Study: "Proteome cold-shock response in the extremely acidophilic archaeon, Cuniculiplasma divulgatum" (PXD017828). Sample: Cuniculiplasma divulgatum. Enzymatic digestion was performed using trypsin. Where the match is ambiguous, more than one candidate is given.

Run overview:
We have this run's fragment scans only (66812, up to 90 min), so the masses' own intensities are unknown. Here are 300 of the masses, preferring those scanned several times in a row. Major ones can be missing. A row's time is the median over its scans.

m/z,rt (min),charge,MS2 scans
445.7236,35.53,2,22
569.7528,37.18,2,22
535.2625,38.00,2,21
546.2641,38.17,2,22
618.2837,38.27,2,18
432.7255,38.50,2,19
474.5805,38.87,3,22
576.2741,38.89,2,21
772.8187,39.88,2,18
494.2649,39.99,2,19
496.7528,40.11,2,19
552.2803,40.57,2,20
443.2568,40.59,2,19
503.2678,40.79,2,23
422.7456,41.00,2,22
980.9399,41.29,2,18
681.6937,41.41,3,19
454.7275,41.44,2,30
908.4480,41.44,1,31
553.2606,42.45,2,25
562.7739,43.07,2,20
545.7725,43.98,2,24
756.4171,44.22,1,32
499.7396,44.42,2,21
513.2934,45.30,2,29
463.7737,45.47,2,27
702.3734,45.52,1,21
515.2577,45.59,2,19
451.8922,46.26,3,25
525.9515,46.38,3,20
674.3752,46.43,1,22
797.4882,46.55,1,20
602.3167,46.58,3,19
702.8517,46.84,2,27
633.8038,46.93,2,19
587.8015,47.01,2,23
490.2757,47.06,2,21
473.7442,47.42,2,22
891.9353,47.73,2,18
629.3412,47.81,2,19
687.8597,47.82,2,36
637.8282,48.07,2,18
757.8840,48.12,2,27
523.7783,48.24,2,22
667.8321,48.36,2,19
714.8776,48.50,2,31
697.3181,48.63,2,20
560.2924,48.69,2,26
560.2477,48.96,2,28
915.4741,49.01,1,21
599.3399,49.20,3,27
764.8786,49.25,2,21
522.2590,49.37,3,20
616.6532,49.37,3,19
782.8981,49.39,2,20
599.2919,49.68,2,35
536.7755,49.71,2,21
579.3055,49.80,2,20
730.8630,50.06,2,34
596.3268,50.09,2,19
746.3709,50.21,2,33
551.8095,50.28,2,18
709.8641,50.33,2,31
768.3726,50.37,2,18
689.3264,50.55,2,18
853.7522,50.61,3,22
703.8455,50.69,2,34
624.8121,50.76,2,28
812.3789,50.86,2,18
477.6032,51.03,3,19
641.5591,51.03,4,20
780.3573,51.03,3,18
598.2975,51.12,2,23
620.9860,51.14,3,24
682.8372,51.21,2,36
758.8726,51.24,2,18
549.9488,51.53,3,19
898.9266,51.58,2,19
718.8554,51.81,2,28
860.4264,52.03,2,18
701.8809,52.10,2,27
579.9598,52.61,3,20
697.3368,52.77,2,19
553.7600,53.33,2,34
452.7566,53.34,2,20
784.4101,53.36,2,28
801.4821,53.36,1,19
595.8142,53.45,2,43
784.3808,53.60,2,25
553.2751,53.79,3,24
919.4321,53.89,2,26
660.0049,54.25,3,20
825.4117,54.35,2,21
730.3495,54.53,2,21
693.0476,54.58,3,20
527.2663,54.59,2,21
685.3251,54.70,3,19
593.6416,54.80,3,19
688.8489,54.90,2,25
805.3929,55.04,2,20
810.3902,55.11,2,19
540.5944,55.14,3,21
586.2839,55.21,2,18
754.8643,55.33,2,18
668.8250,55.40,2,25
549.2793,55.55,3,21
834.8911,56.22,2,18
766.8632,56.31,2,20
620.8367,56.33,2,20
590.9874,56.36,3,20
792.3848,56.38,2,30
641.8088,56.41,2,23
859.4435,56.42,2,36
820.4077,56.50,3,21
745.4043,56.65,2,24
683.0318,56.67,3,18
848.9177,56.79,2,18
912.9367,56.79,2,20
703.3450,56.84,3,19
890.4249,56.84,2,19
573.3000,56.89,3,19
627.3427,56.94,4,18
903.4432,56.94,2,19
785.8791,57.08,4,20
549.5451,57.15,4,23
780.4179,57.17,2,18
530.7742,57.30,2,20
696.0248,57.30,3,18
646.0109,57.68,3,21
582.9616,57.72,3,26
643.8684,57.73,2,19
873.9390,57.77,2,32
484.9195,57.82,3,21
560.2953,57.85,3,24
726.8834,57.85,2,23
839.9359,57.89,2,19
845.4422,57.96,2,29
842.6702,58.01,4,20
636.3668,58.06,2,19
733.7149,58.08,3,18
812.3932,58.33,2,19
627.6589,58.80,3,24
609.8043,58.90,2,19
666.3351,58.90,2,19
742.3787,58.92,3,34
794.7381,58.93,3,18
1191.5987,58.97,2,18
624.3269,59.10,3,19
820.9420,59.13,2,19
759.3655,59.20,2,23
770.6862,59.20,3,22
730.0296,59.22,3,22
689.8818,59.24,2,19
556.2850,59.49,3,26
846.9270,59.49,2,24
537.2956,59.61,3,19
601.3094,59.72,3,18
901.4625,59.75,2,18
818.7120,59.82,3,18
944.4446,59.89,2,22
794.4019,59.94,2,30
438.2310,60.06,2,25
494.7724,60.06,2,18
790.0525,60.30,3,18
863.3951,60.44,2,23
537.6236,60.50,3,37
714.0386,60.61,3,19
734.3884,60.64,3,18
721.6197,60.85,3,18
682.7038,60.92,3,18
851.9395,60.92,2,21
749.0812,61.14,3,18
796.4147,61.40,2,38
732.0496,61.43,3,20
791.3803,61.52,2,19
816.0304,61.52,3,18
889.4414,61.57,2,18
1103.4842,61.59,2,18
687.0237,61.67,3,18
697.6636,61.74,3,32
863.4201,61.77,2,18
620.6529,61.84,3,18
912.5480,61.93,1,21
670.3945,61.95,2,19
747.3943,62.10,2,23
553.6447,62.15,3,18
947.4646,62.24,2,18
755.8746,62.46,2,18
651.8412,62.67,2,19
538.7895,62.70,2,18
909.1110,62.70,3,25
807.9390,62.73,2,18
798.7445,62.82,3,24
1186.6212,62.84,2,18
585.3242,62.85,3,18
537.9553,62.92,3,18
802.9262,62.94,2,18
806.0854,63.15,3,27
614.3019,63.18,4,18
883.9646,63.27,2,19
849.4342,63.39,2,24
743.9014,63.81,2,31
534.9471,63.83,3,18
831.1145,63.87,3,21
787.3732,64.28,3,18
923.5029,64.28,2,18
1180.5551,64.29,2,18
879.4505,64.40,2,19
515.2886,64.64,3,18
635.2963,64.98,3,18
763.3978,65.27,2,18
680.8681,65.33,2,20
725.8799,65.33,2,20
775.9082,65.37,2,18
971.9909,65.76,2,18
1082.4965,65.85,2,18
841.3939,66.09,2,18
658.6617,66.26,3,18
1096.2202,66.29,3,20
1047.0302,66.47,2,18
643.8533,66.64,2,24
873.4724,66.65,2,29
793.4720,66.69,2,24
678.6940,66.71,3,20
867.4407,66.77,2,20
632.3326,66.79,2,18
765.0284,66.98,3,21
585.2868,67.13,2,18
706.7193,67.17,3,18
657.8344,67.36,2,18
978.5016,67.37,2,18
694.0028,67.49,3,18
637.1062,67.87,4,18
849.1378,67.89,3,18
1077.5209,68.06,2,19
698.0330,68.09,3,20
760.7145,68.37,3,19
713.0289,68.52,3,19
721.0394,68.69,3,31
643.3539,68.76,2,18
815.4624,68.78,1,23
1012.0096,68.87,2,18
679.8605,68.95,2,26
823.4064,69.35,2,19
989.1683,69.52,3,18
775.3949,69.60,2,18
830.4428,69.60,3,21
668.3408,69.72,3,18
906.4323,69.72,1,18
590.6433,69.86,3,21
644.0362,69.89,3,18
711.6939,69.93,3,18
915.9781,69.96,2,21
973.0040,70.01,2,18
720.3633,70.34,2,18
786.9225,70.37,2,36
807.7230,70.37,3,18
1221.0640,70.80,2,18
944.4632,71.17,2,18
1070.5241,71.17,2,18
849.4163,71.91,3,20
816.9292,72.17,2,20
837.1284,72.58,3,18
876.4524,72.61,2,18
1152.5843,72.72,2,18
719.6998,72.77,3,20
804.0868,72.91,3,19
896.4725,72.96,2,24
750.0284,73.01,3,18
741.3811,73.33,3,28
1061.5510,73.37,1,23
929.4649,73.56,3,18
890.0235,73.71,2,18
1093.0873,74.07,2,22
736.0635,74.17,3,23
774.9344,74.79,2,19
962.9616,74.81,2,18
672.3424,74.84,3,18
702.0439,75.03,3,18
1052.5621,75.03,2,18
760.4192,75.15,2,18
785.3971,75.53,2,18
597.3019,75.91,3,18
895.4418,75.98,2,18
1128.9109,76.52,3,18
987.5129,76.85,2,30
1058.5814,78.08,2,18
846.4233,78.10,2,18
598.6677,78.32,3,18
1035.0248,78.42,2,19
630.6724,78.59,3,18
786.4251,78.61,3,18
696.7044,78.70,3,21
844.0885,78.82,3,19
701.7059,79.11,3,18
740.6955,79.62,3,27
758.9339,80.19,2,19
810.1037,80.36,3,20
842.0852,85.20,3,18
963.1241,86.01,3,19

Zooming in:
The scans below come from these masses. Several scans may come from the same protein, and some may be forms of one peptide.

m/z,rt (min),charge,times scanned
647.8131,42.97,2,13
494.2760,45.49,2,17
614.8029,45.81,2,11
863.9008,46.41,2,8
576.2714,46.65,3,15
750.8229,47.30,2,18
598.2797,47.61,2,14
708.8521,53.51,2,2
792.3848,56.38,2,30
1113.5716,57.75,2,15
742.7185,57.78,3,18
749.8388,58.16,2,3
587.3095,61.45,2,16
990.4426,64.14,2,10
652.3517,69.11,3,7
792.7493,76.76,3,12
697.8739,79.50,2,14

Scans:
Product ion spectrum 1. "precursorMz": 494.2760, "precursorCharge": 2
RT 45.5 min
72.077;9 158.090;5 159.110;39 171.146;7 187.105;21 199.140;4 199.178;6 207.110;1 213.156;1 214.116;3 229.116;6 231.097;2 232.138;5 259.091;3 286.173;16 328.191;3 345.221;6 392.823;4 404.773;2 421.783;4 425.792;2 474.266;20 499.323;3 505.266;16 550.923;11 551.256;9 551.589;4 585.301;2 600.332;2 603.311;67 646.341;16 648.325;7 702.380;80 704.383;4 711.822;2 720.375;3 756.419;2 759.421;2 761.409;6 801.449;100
ID: SVVVEELGR, firm, 99%
From: Endoribonuclease L-PSP (CPM_1206, A0A1R4A7R1)
Matched peaks: 232.14 (y2 +GR), 345.22 (y3 +L), 474.27 (y4 +E), 603.31 (y5 +E), 702.38 (y6 +V), 801.45 (y7 +V), 187.11 (b2 +SV), 286.17 (b3 +V), 756.42 (b7), 158.09 (y1-NH3), 585.30 (y5-H2O), 229.12 (int. VE), 231.10 (int. EE-CO), 259.09 (int. EE)

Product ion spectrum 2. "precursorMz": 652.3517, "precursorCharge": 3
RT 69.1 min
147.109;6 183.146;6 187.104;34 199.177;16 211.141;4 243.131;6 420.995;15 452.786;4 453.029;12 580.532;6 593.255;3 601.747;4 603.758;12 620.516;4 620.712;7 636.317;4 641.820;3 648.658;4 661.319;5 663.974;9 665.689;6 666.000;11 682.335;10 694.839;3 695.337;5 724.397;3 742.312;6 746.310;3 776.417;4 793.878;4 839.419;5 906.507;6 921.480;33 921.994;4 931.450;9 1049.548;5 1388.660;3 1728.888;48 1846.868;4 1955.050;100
ID: LINLIHSDPLDYIATEK, good, 90%
From: Solute-binding protein (CPM_0510, A0A1N5TD62)
Matched peaks: 724.40 (y6), 839.42 (y7 +D), 1049.55 (y9 +PL), 1388.66 (y12 +HSD), 694.84 (y12^2), 1728.89 (y15 +NLI), 921.48 (y16^2 +I), 906.51 (b8), 199.18 (a2), 1955.05 (prec), 695.34 (y12^2 13C)

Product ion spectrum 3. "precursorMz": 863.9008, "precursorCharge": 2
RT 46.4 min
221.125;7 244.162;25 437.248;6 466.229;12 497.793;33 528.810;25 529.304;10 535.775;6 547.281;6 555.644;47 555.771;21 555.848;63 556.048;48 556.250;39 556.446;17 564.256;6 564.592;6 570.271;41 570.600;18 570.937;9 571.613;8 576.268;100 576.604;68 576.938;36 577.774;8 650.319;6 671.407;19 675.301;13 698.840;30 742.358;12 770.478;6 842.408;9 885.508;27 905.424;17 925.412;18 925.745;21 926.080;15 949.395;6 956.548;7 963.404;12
ID: ENSPEEAKEFEYVR, good, 90%
From: DNA-directed RNA polymerase subunit Rpo4 (rpo4, A0A1N5SVC8)
Matched peaks: 437.25 (y3 +YVR), 842.41 (y6 +EFE), 650.32 (y10^2), 698.84 (y11^2 +P), 742.36 (y12^2 +S)

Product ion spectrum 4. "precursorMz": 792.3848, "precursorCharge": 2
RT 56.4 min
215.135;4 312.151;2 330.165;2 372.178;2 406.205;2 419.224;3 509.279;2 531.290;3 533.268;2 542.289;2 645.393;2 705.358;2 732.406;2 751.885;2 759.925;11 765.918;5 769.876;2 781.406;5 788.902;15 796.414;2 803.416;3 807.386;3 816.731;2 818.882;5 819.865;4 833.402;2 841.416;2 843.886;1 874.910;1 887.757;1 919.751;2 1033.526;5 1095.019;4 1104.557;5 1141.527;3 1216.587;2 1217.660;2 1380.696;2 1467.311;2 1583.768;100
ID: ISELSGFSEEVC(+57.02)VK, tentative, 60%
From: DNA-directed RNA polymerase subunit Rpo4 (rpo4, A0A1N5SVC8), if the peptide is right
Matched peaks: 406.21 (y3 +C(+57.02)VK), 1141.53 (y10), 330.17 (b3 +ISE), 312.15 (b3-H2O), 1583.77 (prec)

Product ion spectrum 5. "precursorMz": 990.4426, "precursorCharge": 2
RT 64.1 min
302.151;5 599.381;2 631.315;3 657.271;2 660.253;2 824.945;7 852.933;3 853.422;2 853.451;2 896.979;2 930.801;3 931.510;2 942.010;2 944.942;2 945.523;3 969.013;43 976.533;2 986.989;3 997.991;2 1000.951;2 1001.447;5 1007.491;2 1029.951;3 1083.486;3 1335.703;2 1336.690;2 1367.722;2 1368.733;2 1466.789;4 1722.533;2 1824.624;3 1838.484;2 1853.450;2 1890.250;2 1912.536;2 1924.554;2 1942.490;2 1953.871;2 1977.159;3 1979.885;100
ID: NIYDYEVESDFSEIEK, tentative, 60%
From: Fe2+/Zn2+ uptake regulation protein, fur/PerR (CPM_0493, A0A1N5TBP0), if the peptide is right
Matched peaks: 1083.49 (y9), 1979.89 (prec)

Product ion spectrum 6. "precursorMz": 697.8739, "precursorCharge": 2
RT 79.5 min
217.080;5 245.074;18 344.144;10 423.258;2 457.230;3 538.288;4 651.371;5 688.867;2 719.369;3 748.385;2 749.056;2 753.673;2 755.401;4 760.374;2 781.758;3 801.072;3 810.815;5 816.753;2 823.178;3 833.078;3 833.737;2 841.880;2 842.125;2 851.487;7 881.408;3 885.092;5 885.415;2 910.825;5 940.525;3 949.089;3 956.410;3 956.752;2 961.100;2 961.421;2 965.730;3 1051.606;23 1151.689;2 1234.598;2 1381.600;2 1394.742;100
ID: DEVLSSIIDYLK, firm, 99%
From: DNA-directed RNA polymerase subunit Rpo4 (rpo4, A0A1N5SVC8)
Matched peaks: 423.26 (y3 +YLK), 538.29 (y4 +D), 651.37 (y5 +I), 851.49 (y7 +SI), 1051.61 (y9 +LS), 245.07 (b2 +DE), 344.14 (b3 +V), 457.23 (b4 +L), 217.08 (a2), 688.87 (prec-H2O^2), 1394.74 (prec)

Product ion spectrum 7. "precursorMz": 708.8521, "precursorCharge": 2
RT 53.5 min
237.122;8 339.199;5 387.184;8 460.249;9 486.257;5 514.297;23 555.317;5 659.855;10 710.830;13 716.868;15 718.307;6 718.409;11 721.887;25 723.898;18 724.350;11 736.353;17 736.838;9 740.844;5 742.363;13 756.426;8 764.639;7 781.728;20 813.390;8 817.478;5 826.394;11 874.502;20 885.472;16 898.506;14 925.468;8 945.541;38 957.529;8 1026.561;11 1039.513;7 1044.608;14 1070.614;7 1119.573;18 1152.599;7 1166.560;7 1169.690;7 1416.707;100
ID: TYLNVTFSSEGAK, good, 85%
From: Uncharacterized protein (CPM_0756, A0A1N5U0I1)
Matched peaks: 826.39 (y8), 925.47 (y9 +V), 1039.51 (y10 +N), 1152.60 (y11 +L), 387.18 (y4-NH3), 237.12 (a2), 1416.71 (prec)

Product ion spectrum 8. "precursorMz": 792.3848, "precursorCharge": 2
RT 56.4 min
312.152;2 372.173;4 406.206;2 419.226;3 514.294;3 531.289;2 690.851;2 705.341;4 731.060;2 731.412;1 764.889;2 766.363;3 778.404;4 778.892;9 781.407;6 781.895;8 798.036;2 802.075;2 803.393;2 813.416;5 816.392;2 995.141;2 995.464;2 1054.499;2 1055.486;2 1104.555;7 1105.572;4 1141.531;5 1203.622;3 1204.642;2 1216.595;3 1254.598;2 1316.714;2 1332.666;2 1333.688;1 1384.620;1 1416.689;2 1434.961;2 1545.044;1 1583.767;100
ID: ISELSGFSEEVC(+57.02)VK, good, 90%
From: DNA-directed RNA polymerase subunit Rpo4 (rpo4, A0A1N5SVC8)
Matched peaks: 406.21 (y3 +C(+57.02)VK), 1054.50 (y9), 1141.53 (y10 +S), 1254.60 (y11 +L), 312.15 (b3-H2O), 803.39 (b8-H2O), 1583.77 (prec)

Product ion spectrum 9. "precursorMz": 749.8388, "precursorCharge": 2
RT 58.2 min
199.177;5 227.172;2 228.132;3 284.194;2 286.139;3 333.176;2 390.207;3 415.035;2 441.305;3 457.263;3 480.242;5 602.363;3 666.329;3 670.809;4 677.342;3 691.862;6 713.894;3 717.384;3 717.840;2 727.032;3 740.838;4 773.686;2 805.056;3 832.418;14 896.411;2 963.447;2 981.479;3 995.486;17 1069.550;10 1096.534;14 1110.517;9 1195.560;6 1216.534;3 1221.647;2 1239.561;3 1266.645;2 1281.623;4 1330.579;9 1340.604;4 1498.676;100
ID: SATEEDSLWFADK, firm, 99%
From: Uncharacterized protein (CPM_0756, A0A1N5U0I1)
Matched peaks: 333.18 (y3 +ADK), 480.24 (y4 +F), 666.33 (y5 +W), 390.21 (y6^2 +L), 981.48 (y8 +DS), 1110.52 (y9 +E), 1239.56 (y10 +E), 1340.60 (y11 +T), 670.81 (y11^2), 963.45 (y8-H2O), 740.84 (prec-H2O^2), 1498.68 (prec)

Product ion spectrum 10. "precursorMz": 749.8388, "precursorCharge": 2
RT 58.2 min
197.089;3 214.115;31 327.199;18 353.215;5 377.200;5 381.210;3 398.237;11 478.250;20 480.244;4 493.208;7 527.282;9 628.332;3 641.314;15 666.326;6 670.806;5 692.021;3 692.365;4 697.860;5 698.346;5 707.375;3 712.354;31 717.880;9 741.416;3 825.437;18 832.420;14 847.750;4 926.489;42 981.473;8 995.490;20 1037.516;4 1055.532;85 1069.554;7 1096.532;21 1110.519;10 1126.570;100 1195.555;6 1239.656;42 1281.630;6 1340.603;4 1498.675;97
The same precursor as scan 9 and at about the same time. The peaks in common include scan 9's y4, y5, y8, y9, y11 and y11^2.
ID: SATEEDSLWFADK, fair, 75%
From: Uncharacterized protein (CPM_0756, A0A1N5U0I1), if the peptide is right
Matched peaks: 480.24 (y4), 666.33 (y5 +W), 981.47 (y8 +DSL), 1110.52 (y9 +E), 1340.60 (y11 +TE), 670.81 (y11^2), 1498.68 (prec)

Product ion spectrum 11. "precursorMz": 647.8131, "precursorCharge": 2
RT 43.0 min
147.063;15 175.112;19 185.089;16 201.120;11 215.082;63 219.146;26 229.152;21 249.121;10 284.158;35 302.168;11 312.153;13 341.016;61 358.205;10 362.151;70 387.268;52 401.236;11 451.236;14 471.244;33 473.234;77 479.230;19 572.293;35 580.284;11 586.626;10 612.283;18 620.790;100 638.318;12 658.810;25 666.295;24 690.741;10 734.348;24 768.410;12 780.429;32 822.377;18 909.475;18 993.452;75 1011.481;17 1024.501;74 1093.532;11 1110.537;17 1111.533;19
ID: TTVVC(+57.02)NFPNDK, good, 90%
From: Endoribonuclease L-PSP (CPM_1206, A0A1R4A7R1)
Matched peaks: 473.23 (y4), 734.35 (y6 +NF), 993.45 (y8 +VC(+57.02)), 302.17 (b3 +TTV), 401.24 (b4 +V), 822.38 (b7 +C(+57.02)NF), 185.09 (b2-H2O), 284.16 (b3-H2O)

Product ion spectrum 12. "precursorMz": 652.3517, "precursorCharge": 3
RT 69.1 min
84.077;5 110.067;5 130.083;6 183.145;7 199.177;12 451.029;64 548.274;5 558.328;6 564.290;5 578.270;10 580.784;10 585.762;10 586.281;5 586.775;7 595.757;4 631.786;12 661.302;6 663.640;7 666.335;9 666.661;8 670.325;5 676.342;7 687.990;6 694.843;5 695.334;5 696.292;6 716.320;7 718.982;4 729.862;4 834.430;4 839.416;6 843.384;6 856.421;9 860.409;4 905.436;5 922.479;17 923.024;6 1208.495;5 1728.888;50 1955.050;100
Same precursor as scan 2 and at about the same time. The peaks in common include scan 2's y7, y12^2 and y15.
ID: LINLIHSDPLDYIATEK, tentative, 60%
From: Solute-binding protein (CPM_0510, A0A1N5TD62), if the peptide is right
Matched peaks: 839.42 (y7), 694.84 (y12^2), 1728.89 (y15 +NLI), 856.42 (y15-NH3^2), 199.18 (a2), 1955.05 (prec)

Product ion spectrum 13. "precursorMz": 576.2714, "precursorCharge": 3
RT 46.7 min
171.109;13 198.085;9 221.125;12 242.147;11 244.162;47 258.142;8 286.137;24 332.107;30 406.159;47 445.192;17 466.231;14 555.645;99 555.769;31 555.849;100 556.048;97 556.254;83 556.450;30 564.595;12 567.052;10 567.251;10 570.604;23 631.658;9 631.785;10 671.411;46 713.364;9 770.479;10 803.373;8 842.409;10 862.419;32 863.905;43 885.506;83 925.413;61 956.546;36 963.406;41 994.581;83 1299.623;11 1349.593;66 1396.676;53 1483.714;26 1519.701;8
ID: ENSPEEAKEFEYVR, good, 90%
From: DNA-directed RNA polymerase subunit Rpo4 (rpo4, A0A1N5SVC8)
Matched peaks: 713.36 (y5), 842.41 (y6 +E), 1299.62 (y10), 1396.68 (y11 +P), 466.23 (y11^3), 1483.71 (y12 +S), 570.60 (prec-NH3^3), 863.91 (prec^2)

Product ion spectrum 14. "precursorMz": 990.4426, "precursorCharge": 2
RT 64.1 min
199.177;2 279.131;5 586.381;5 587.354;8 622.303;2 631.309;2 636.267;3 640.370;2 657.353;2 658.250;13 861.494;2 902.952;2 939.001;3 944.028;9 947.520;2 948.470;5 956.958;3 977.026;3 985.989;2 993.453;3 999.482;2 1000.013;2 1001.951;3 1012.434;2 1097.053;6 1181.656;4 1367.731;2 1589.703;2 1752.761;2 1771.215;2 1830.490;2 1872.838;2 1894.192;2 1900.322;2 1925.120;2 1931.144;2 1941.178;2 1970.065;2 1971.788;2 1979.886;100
ID: NIYDYEVESDFSEIEK, tentative, 60%
From: Fe2+/Zn2+ uptake regulation protein, fur/PerR (CPM_0493, A0A1N5TBP0), if the peptide is right
Matched peaks: 1589.70 (y13), 1752.76 (y14 +Y), 1979.89 (prec)

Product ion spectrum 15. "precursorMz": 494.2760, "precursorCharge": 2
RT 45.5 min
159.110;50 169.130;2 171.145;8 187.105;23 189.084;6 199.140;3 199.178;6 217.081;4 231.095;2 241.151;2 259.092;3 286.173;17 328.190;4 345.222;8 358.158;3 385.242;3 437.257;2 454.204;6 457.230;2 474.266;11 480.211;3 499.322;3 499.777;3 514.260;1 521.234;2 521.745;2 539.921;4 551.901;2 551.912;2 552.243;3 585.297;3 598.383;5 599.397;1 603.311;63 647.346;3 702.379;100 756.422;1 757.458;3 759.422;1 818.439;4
Same precursor as scan 1 and at about the same time. Shared peaks include scan 1's b2, b3, b7, y3, y4, y5 and y6.
ID: SVVVEELGR, firm, 99%
From: Endoribonuclease L-PSP (CPM_1206, A0A1R4A7R1)
Matched peaks: 345.22 (y3 +LGR), 474.27 (y4 +E), 603.31 (y5 +E), 702.38 (y6 +V), 187.11 (b2 +SV), 286.17 (b3 +V), 385.24 (b4 +V), 756.42 (b7 +EEL), 585.30 (y5-H2O), 231.10 (int. EE-CO), 259.09 (int. EE), 358.16 (int. VEE), 457.23 (int. VVEE)

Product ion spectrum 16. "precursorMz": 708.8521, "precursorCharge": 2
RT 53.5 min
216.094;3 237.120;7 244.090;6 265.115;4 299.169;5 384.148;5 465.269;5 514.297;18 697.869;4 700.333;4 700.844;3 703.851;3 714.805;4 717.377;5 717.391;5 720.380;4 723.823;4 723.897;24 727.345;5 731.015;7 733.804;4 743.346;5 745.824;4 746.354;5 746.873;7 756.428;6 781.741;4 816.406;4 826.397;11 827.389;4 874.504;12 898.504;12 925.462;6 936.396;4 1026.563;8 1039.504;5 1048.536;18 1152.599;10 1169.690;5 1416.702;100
The same precursor as scan 7 and at about the same time. Shared peaks include scan 7's y8, y9, y10 and y11.
ID: TYLNVTFSSEGAK, good, 85%
From: Uncharacterized protein (CPM_0756, A0A1N5U0I1)
Matched peaks: 826.40 (y8), 925.46 (y9 +V), 1039.50 (y10 +N), 1152.60 (y11 +L), 265.12 (b2 +TY), 237.12 (a2), 700.33 (prec-NH3^2), 1416.70 (prec)

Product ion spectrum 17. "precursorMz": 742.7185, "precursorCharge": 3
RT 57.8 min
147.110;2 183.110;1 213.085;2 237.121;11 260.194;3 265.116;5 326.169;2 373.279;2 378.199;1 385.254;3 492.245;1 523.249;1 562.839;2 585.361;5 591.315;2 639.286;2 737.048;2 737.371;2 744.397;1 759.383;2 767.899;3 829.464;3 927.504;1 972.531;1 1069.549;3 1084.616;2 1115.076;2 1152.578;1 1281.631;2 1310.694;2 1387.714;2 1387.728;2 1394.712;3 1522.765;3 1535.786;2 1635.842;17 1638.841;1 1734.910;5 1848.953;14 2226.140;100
Against scan 7, this peptide measures about 809.44 Da heavier. Moved by the same mass: that scan's y8 to 1635.84 (y15 here), y9 to 1734.91 (y16 here), y10 to 1848.95 (y17 here).
ID: TYLNVTFSSEGAKPSEIINR, good, 90%
From: Uncharacterized protein (CPM_0756, A0A1N5U0I1)
Matched peaks: 1084.62 (y10), 1387.71 (y13 +SSE), 767.90 (y14^2 +F), 1635.84 (y15 +T), 1734.91 (y16 +V), 1848.95 (y17 +N), 265.12 (b2 +TY), 378.20 (b3 +L), 492.25 (b4 +N), 591.32 (b5 +V), 759.38 (y14-NH3^2), 237.12 (a2), 737.05 (prec-NH3^3), 2226.14 (prec)

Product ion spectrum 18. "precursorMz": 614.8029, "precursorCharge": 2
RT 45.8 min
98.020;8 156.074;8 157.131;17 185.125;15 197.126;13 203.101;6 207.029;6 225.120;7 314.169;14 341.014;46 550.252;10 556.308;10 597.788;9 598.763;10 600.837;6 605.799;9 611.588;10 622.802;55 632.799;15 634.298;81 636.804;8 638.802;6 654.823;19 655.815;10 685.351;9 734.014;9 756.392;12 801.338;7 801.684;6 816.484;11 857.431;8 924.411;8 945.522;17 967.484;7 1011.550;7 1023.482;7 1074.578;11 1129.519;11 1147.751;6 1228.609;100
ID: ELETAESTLVH, good, 90%
From: Fe2+/Zn2+ uptake regulation protein, fur/PerR (CPM_0493, A0A1N5TBP0)
Matched peaks: 156.07 (y1 +H), 556.31 (y5), 685.35 (y6 +E), 756.39 (y7 +A), 857.43 (y8 +T), 225.12 (b2-H2O), 605.80 (prec-H2O^2), 1228.61 (prec)

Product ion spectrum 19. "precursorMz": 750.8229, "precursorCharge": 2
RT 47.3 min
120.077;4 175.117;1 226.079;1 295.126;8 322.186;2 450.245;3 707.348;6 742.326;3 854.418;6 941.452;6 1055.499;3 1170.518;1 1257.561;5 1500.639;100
ID: ENSDNSFEQQFR, firm, 99%
From: Endoribonuclease L-PSP (CPM_1206, A0A1R4A7R1)
Matched peaks: 175.12 (y1 +R), 322.19 (y2 +F), 450.25 (y3 +Q), 707.35 (y5 +EQ), 854.42 (y6 +F), 941.45 (y7 +S), 1055.50 (y8 +N), 1170.52 (y9 +D), 1257.56 (y10 +S), 226.08 (b2-H2O), 1500.64 (prec)

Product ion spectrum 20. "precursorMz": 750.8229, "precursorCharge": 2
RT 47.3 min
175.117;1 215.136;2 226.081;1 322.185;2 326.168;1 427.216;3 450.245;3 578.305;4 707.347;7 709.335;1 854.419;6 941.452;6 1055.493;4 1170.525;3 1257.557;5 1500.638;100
Same precursor as scan 19 and at about the same time. Recurring here: scan 19's y2, y3, y5, y6, y7, y8, y9 and y10.
ID: ENSDNSFEQQFR, firm, 99%
From: Endoribonuclease L-PSP (CPM_1206, A0A1R4A7R1)
Matched peaks: 175.12 (y1 +R), 322.19 (y2 +F), 450.25 (y3 +Q), 578.31 (y4 +Q), 707.35 (y5 +E), 854.42 (y6 +F), 941.45 (y7 +S), 1055.49 (y8 +N), 1170.53 (y9 +D), 1257.56 (y10 +S), 226.08 (b2-H2O), 1500.64 (prec)

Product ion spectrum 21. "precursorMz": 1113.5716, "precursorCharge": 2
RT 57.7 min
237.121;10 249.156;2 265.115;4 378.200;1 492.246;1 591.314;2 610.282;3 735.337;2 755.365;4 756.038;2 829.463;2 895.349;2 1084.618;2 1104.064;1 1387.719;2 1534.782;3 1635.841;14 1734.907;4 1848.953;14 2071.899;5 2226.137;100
The same neutral mass as scan 17, in a different charge state and at about the same time. Shared peaks include scan 17's b3, b4, b5, y10, y13, y15, y16 and y17.
ID: TYLNVTFSSEGAKPSEIINR, good, 90%
From: Uncharacterized protein (CPM_0756, A0A1N5U0I1)
Matched peaks: 1084.62 (y10), 1387.72 (y13 +SSE), 1534.78 (y14 +F), 1635.84 (y15 +T), 1734.91 (y16 +V), 1848.95 (y17 +N), 265.12 (b2 +TY), 378.20 (b3 +L), 492.25 (b4 +N), 591.31 (b5 +V), 237.12 (a2), 2226.14 (prec)

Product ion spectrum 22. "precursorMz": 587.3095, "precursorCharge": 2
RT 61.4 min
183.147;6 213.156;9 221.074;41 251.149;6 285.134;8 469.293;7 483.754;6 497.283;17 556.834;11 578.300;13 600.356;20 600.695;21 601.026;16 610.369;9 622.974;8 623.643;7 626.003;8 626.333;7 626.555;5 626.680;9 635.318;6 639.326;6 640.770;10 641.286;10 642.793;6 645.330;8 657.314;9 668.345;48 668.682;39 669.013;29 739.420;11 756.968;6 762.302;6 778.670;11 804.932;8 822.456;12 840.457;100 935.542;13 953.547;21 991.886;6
ID: VLFHIETLSD, firm, 99%
From: Uncharacterized protein (CPM_0756, A0A1N5U0I1)
Matched peaks: 221.07 (y2 +SD), 213.16 (b2 +VL), 497.28 (b4 +FH), 610.37 (b5 +I), 739.42 (b6 +E), 840.46 (b7 +T), 953.55 (b8 +L), 822.46 (b7-H2O), 935.54 (b8-H2O), 469.29 (a4), 578.30 (prec-H2O^2), 251.15 (int. HI), 285.13 (int. FH)

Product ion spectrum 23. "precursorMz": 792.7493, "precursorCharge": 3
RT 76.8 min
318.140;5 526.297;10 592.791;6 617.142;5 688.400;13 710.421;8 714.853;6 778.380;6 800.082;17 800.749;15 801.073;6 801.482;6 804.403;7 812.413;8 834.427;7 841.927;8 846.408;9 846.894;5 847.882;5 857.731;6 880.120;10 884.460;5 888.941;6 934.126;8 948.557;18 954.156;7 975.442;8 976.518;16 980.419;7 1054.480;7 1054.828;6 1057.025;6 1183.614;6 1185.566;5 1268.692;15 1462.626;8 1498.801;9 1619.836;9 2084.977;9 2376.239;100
ID: AGPYSHSVIANSMIFLSGQLGVK, tentative, 60%
From: Endoribonuclease L-PSP (CPM_1206, A0A1R4A7R1), if the peptide is right
Matched peaks: 688.40 (y7), 801.48 (y8 +L), 948.56 (y9 +F), 592.79 (b12^2), 714.85 (b14^2 +MI), 1057.03 (b21-H2O^2), 2376.24 (prec)

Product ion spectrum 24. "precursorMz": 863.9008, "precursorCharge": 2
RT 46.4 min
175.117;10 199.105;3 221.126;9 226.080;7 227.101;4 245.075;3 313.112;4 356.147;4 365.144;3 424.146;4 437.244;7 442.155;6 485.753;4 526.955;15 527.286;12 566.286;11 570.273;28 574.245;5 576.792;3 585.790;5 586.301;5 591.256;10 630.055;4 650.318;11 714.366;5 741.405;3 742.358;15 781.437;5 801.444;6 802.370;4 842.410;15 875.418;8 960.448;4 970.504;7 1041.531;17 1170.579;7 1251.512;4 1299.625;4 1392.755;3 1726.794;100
The same precursor as scan 3 and at about the same time. Recurring here: scan 3's y3, y6, y10^2 and y12^2.
ID: ENSPEEAKEFEYVR, firm, 99%
From: DNA-directed RNA polymerase subunit Rpo4 (rpo4, A0A1N5SVC8)
Matched peaks: 175.12 (y1 +R), 437.24 (y3 +YV), 566.29 (y4 +E), 842.41 (y6 +EF), 970.50 (y7 +K), 485.75 (y7^2), 1041.53 (y8 +A), 1170.58 (y9 +E), 585.79 (y9^2), 1299.63 (y10 +E), 650.32 (y10^2), 742.36 (y12^2 +SP), 576.79 (y9-H2O^2), 226.08 (b2-H2O), 313.11 (b3-H2O), 1726.79 (prec), 356.15 (int. PEE)

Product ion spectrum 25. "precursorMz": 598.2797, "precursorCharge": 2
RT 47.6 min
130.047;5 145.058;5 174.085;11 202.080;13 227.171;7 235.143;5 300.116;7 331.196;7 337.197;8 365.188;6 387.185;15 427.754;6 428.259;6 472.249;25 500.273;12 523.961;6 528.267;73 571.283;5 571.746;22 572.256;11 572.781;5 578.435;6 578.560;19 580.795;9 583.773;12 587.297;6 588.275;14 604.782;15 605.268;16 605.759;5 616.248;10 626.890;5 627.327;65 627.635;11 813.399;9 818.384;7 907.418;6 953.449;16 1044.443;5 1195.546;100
ID: NQGDFELMNK, tentative, 60%
From: Endoribonuclease L-PSP (CPM_1206, A0A1R4A7R1), if the peptide is right
Matched peaks: 953.45 (y8), 1195.55 (prec)

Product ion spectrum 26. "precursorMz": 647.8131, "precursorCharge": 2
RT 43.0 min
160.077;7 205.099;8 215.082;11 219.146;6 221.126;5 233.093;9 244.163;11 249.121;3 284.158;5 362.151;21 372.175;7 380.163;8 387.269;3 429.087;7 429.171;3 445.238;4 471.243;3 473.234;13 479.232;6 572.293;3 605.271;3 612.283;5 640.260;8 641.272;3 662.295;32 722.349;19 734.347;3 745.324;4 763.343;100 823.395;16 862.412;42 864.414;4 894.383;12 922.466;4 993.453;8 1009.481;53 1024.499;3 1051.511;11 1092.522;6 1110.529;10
The same precursor as scan 11 and at about the same time. Recurring here: that scan's y4, y6 and y8.
ID: TTVVC(+57.02)NFPNDK, good, 90%
From: Endoribonuclease L-PSP (CPM_1206, A0A1R4A7R1)
Matched peaks: 473.23 (y4), 734.35 (y6 +NF), 894.38 (y7 +C(+57.02)), 993.45 (y8 +V), 1092.52 (y9 +V)

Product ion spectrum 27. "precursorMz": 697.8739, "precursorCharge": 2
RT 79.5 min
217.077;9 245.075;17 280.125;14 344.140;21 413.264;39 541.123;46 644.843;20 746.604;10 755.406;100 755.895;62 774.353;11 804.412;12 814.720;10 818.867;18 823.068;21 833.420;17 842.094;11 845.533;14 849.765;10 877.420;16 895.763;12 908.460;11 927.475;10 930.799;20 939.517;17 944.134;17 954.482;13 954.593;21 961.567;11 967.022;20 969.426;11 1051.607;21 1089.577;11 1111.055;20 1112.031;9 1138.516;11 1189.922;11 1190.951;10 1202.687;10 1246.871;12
The same precursor as scan 6 and at about the same time. Shared peaks include that scan's b2, b3 and y9.
ID: DEVLSSIIDYLK, tentative, 60%
From: DNA-directed RNA polymerase subunit Rpo4 (rpo4, A0A1N5SVC8), if the peptide is right
Matched peaks: 1051.61 (y9), 245.08 (b2 +DE), 344.14 (b3 +V), 954.48 (b9-H2O)

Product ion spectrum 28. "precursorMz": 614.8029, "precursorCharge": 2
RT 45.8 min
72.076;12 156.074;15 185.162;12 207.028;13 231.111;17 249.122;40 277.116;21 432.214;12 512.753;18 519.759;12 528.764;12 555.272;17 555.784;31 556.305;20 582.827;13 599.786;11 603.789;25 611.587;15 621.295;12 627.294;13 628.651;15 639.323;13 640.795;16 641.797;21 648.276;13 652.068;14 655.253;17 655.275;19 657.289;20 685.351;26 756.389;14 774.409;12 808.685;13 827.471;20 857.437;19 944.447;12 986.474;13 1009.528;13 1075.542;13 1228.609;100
Same precursor as scan 18 and at about the same time. The peaks in common include scan 18's y1, y5, y6, y7 and y8.
ID: ELETAESTLVH, good, 90%
From: Fe2+/Zn2+ uptake regulation protein, fur/PerR (CPM_0493, A0A1N5TBP0)
Matched peaks: 156.07 (y1 +H), 556.31 (y5), 685.35 (y6 +E), 756.39 (y7 +A), 857.44 (y8 +T), 986.47 (y9 +E), 1228.61 (prec)

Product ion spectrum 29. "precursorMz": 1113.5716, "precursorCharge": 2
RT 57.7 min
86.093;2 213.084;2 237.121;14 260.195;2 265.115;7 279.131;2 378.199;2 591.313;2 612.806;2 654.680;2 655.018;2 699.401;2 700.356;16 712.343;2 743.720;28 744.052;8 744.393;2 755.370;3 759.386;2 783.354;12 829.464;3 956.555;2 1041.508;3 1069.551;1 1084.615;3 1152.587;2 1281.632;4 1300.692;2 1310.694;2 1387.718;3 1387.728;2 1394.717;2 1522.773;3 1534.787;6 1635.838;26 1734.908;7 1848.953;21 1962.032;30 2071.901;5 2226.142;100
Same precursor as scan 21 and at about the same time. Recurring here: scan 21's b3, b5, y10, y13, y14, y15, y16 and y17.
ID: TYLNVTFSSEGAKPSEIINR, good, 90%
From: Uncharacterized protein (CPM_0756, A0A1N5U0I1)
Matched peaks: 956.56 (y8), 1084.62 (y10 +GA), 1300.69 (y12 +SE), 1387.72 (y13 +S), 1534.79 (y14 +F), 1635.84 (y15 +T), 1734.91 (y16 +V), 1848.95 (y17 +N), 1962.03 (y18 +L), 265.12 (b2 +TY), 378.20 (b3 +L), 591.31 (b5 +NV), 759.39 (y14-NH3^2), 237.12 (a2), 2226.14 (prec)

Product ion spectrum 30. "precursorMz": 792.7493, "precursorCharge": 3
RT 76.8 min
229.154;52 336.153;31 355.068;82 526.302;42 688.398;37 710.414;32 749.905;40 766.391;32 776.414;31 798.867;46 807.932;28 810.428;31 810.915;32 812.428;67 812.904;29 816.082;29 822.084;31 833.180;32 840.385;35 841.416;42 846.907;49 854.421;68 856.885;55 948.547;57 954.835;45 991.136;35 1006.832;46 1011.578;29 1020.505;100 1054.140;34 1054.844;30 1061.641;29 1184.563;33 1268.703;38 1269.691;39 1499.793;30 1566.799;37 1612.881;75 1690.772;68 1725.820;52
ID: AGPYSHSVIANSMIFLSGQLGVK, tentative, 60%
From: Endoribonuclease L-PSP (CPM_1206, A0A1R4A7R1), if the peptide is right
Matched peaks: 688.40 (y7), 948.55 (y9 +FL), 1061.64 (y10 +I), 1184.56 (b12), 229.15 (y2-NH3)

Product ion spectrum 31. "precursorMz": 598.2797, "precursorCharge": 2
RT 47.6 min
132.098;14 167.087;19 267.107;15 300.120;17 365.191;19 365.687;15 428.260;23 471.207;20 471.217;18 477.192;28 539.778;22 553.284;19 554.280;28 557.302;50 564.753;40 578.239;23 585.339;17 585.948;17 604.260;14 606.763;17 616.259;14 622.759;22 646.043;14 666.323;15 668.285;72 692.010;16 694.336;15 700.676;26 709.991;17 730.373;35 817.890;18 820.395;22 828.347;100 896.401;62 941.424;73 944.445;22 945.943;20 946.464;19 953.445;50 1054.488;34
ID: NQGDFELMNK, tentative, 60%
From: Endoribonuclease L-PSP (CPM_1206, A0A1R4A7R1), if the peptide is right
Matched peaks: 896.40 (y7), 953.45 (y8 +G)

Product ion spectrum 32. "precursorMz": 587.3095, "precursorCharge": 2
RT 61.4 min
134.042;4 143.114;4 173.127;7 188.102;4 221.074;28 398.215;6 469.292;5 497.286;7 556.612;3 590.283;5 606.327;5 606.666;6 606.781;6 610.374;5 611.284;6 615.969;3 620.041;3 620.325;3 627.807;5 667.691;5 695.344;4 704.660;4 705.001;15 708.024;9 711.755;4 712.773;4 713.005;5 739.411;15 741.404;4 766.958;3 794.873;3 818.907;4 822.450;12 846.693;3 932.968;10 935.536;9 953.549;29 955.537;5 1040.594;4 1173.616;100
The same precursor as scan 22 and at about the same time. The peaks in common include that scan's b4, b5, b6, b8 and y2.
ID: VLFHIETLSD, firm, 99%
From: Uncharacterized protein (CPM_0756, A0A1N5U0I1)
Matched peaks: 221.07 (y2 +SD), 497.29 (b4), 610.37 (b5 +I), 739.41 (b6 +E), 953.55 (b8 +TL), 1040.59 (b9 +S), 822.45 (b7-H2O), 935.54 (b8-H2O), 469.29 (a4), 1173.62 (prec)

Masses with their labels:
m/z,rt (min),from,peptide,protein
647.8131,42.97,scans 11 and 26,TTVVC(+57.02)NFPNDK,Endoribonuclease L-PSP (A0A1R4A7R1)
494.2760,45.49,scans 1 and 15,SVVVEELGR,Endoribonuclease L-PSP (A0A1R4A7R1)
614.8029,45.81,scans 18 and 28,ELETAESTLVH,"Fe2+/Zn2+ uptake regulation protein, fur/PerR (A0A1N5TBP0)"
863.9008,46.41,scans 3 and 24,ENSPEEAKEFEYVR,rpo4
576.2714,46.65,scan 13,ENSPEEAKEFEYVR,rpo4
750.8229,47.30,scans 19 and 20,ENSDNSFEQQFR,Endoribonuclease L-PSP (A0A1R4A7R1)
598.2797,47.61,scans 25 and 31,NQGDFELMNK (uncertain),"Endoribonuclease L-PSP (A0A1R4A7R1), if the peptide is right"
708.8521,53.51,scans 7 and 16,TYLNVTFSSEGAK,Uncharacterized protein (A0A1N5U0I1)
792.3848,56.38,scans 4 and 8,ISELSGFSEEVC(+57.02)VK,rpo4
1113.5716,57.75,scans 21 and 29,TYLNVTFSSEGAKPSEIINR,Uncharacterized protein (A0A1N5U0I1)
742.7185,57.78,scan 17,TYLNVTFSSEGAKPSEIINR,Uncharacterized protein (A0A1N5U0I1)
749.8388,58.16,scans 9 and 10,SATEEDSLWFADK,Uncharacterized protein (A0A1N5U0I1)
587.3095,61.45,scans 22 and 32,VLFHIETLSD,Uncharacterized protein (A0A1N5U0I1)
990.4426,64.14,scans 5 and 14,NIYDYEVESDFSEIEK (uncertain),"Fe2+/Zn2+ uptake regulation protein, fur/PerR (A0A1N5TBP0), if the peptide is right"
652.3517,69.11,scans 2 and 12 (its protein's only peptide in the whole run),LINLIHSDPLDYIATEK,Solute-binding protein (A0A1N5TD62) (rests on one peptide)
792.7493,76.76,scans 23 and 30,AGPYSHSVIANSMIFLSGQLGVK (uncertain),"Endoribonuclease L-PSP (A0A1R4A7R1), if the peptide is right"
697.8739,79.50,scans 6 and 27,DEVLSSIIDYLK,rpo4

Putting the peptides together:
- Scans 1, 11, 15, 19, 20 and 26: 3 peptides of Endoribonuclease L-PSP (CPM_1206, A0A1R4A7R1). These scans cover residues 5-13, 37-48 and 100-110 of its 122 residues. Scans 23, 25, 30 and 31 may belong here too.
- Scans 3, 6, 8, 13 and 24: 3 peptides of DNA-directed RNA polymerase subunit Rpo4 (rpo4, A0A1N5SVC8). These scans cover residues 20-33, 50-63 and 88-99 of its 102 residues. Scans 4 and 27 may belong here too.
- Scans 7, 9, 16, 17, 21, 22, 29 and 32: 4 peptides of Uncharacterized protein (CPM_0756, A0A1N5U0I1). These scans cover residues 3-22, 44-56 and 66-75 of its 75 residues. Scan 10 may belong here too.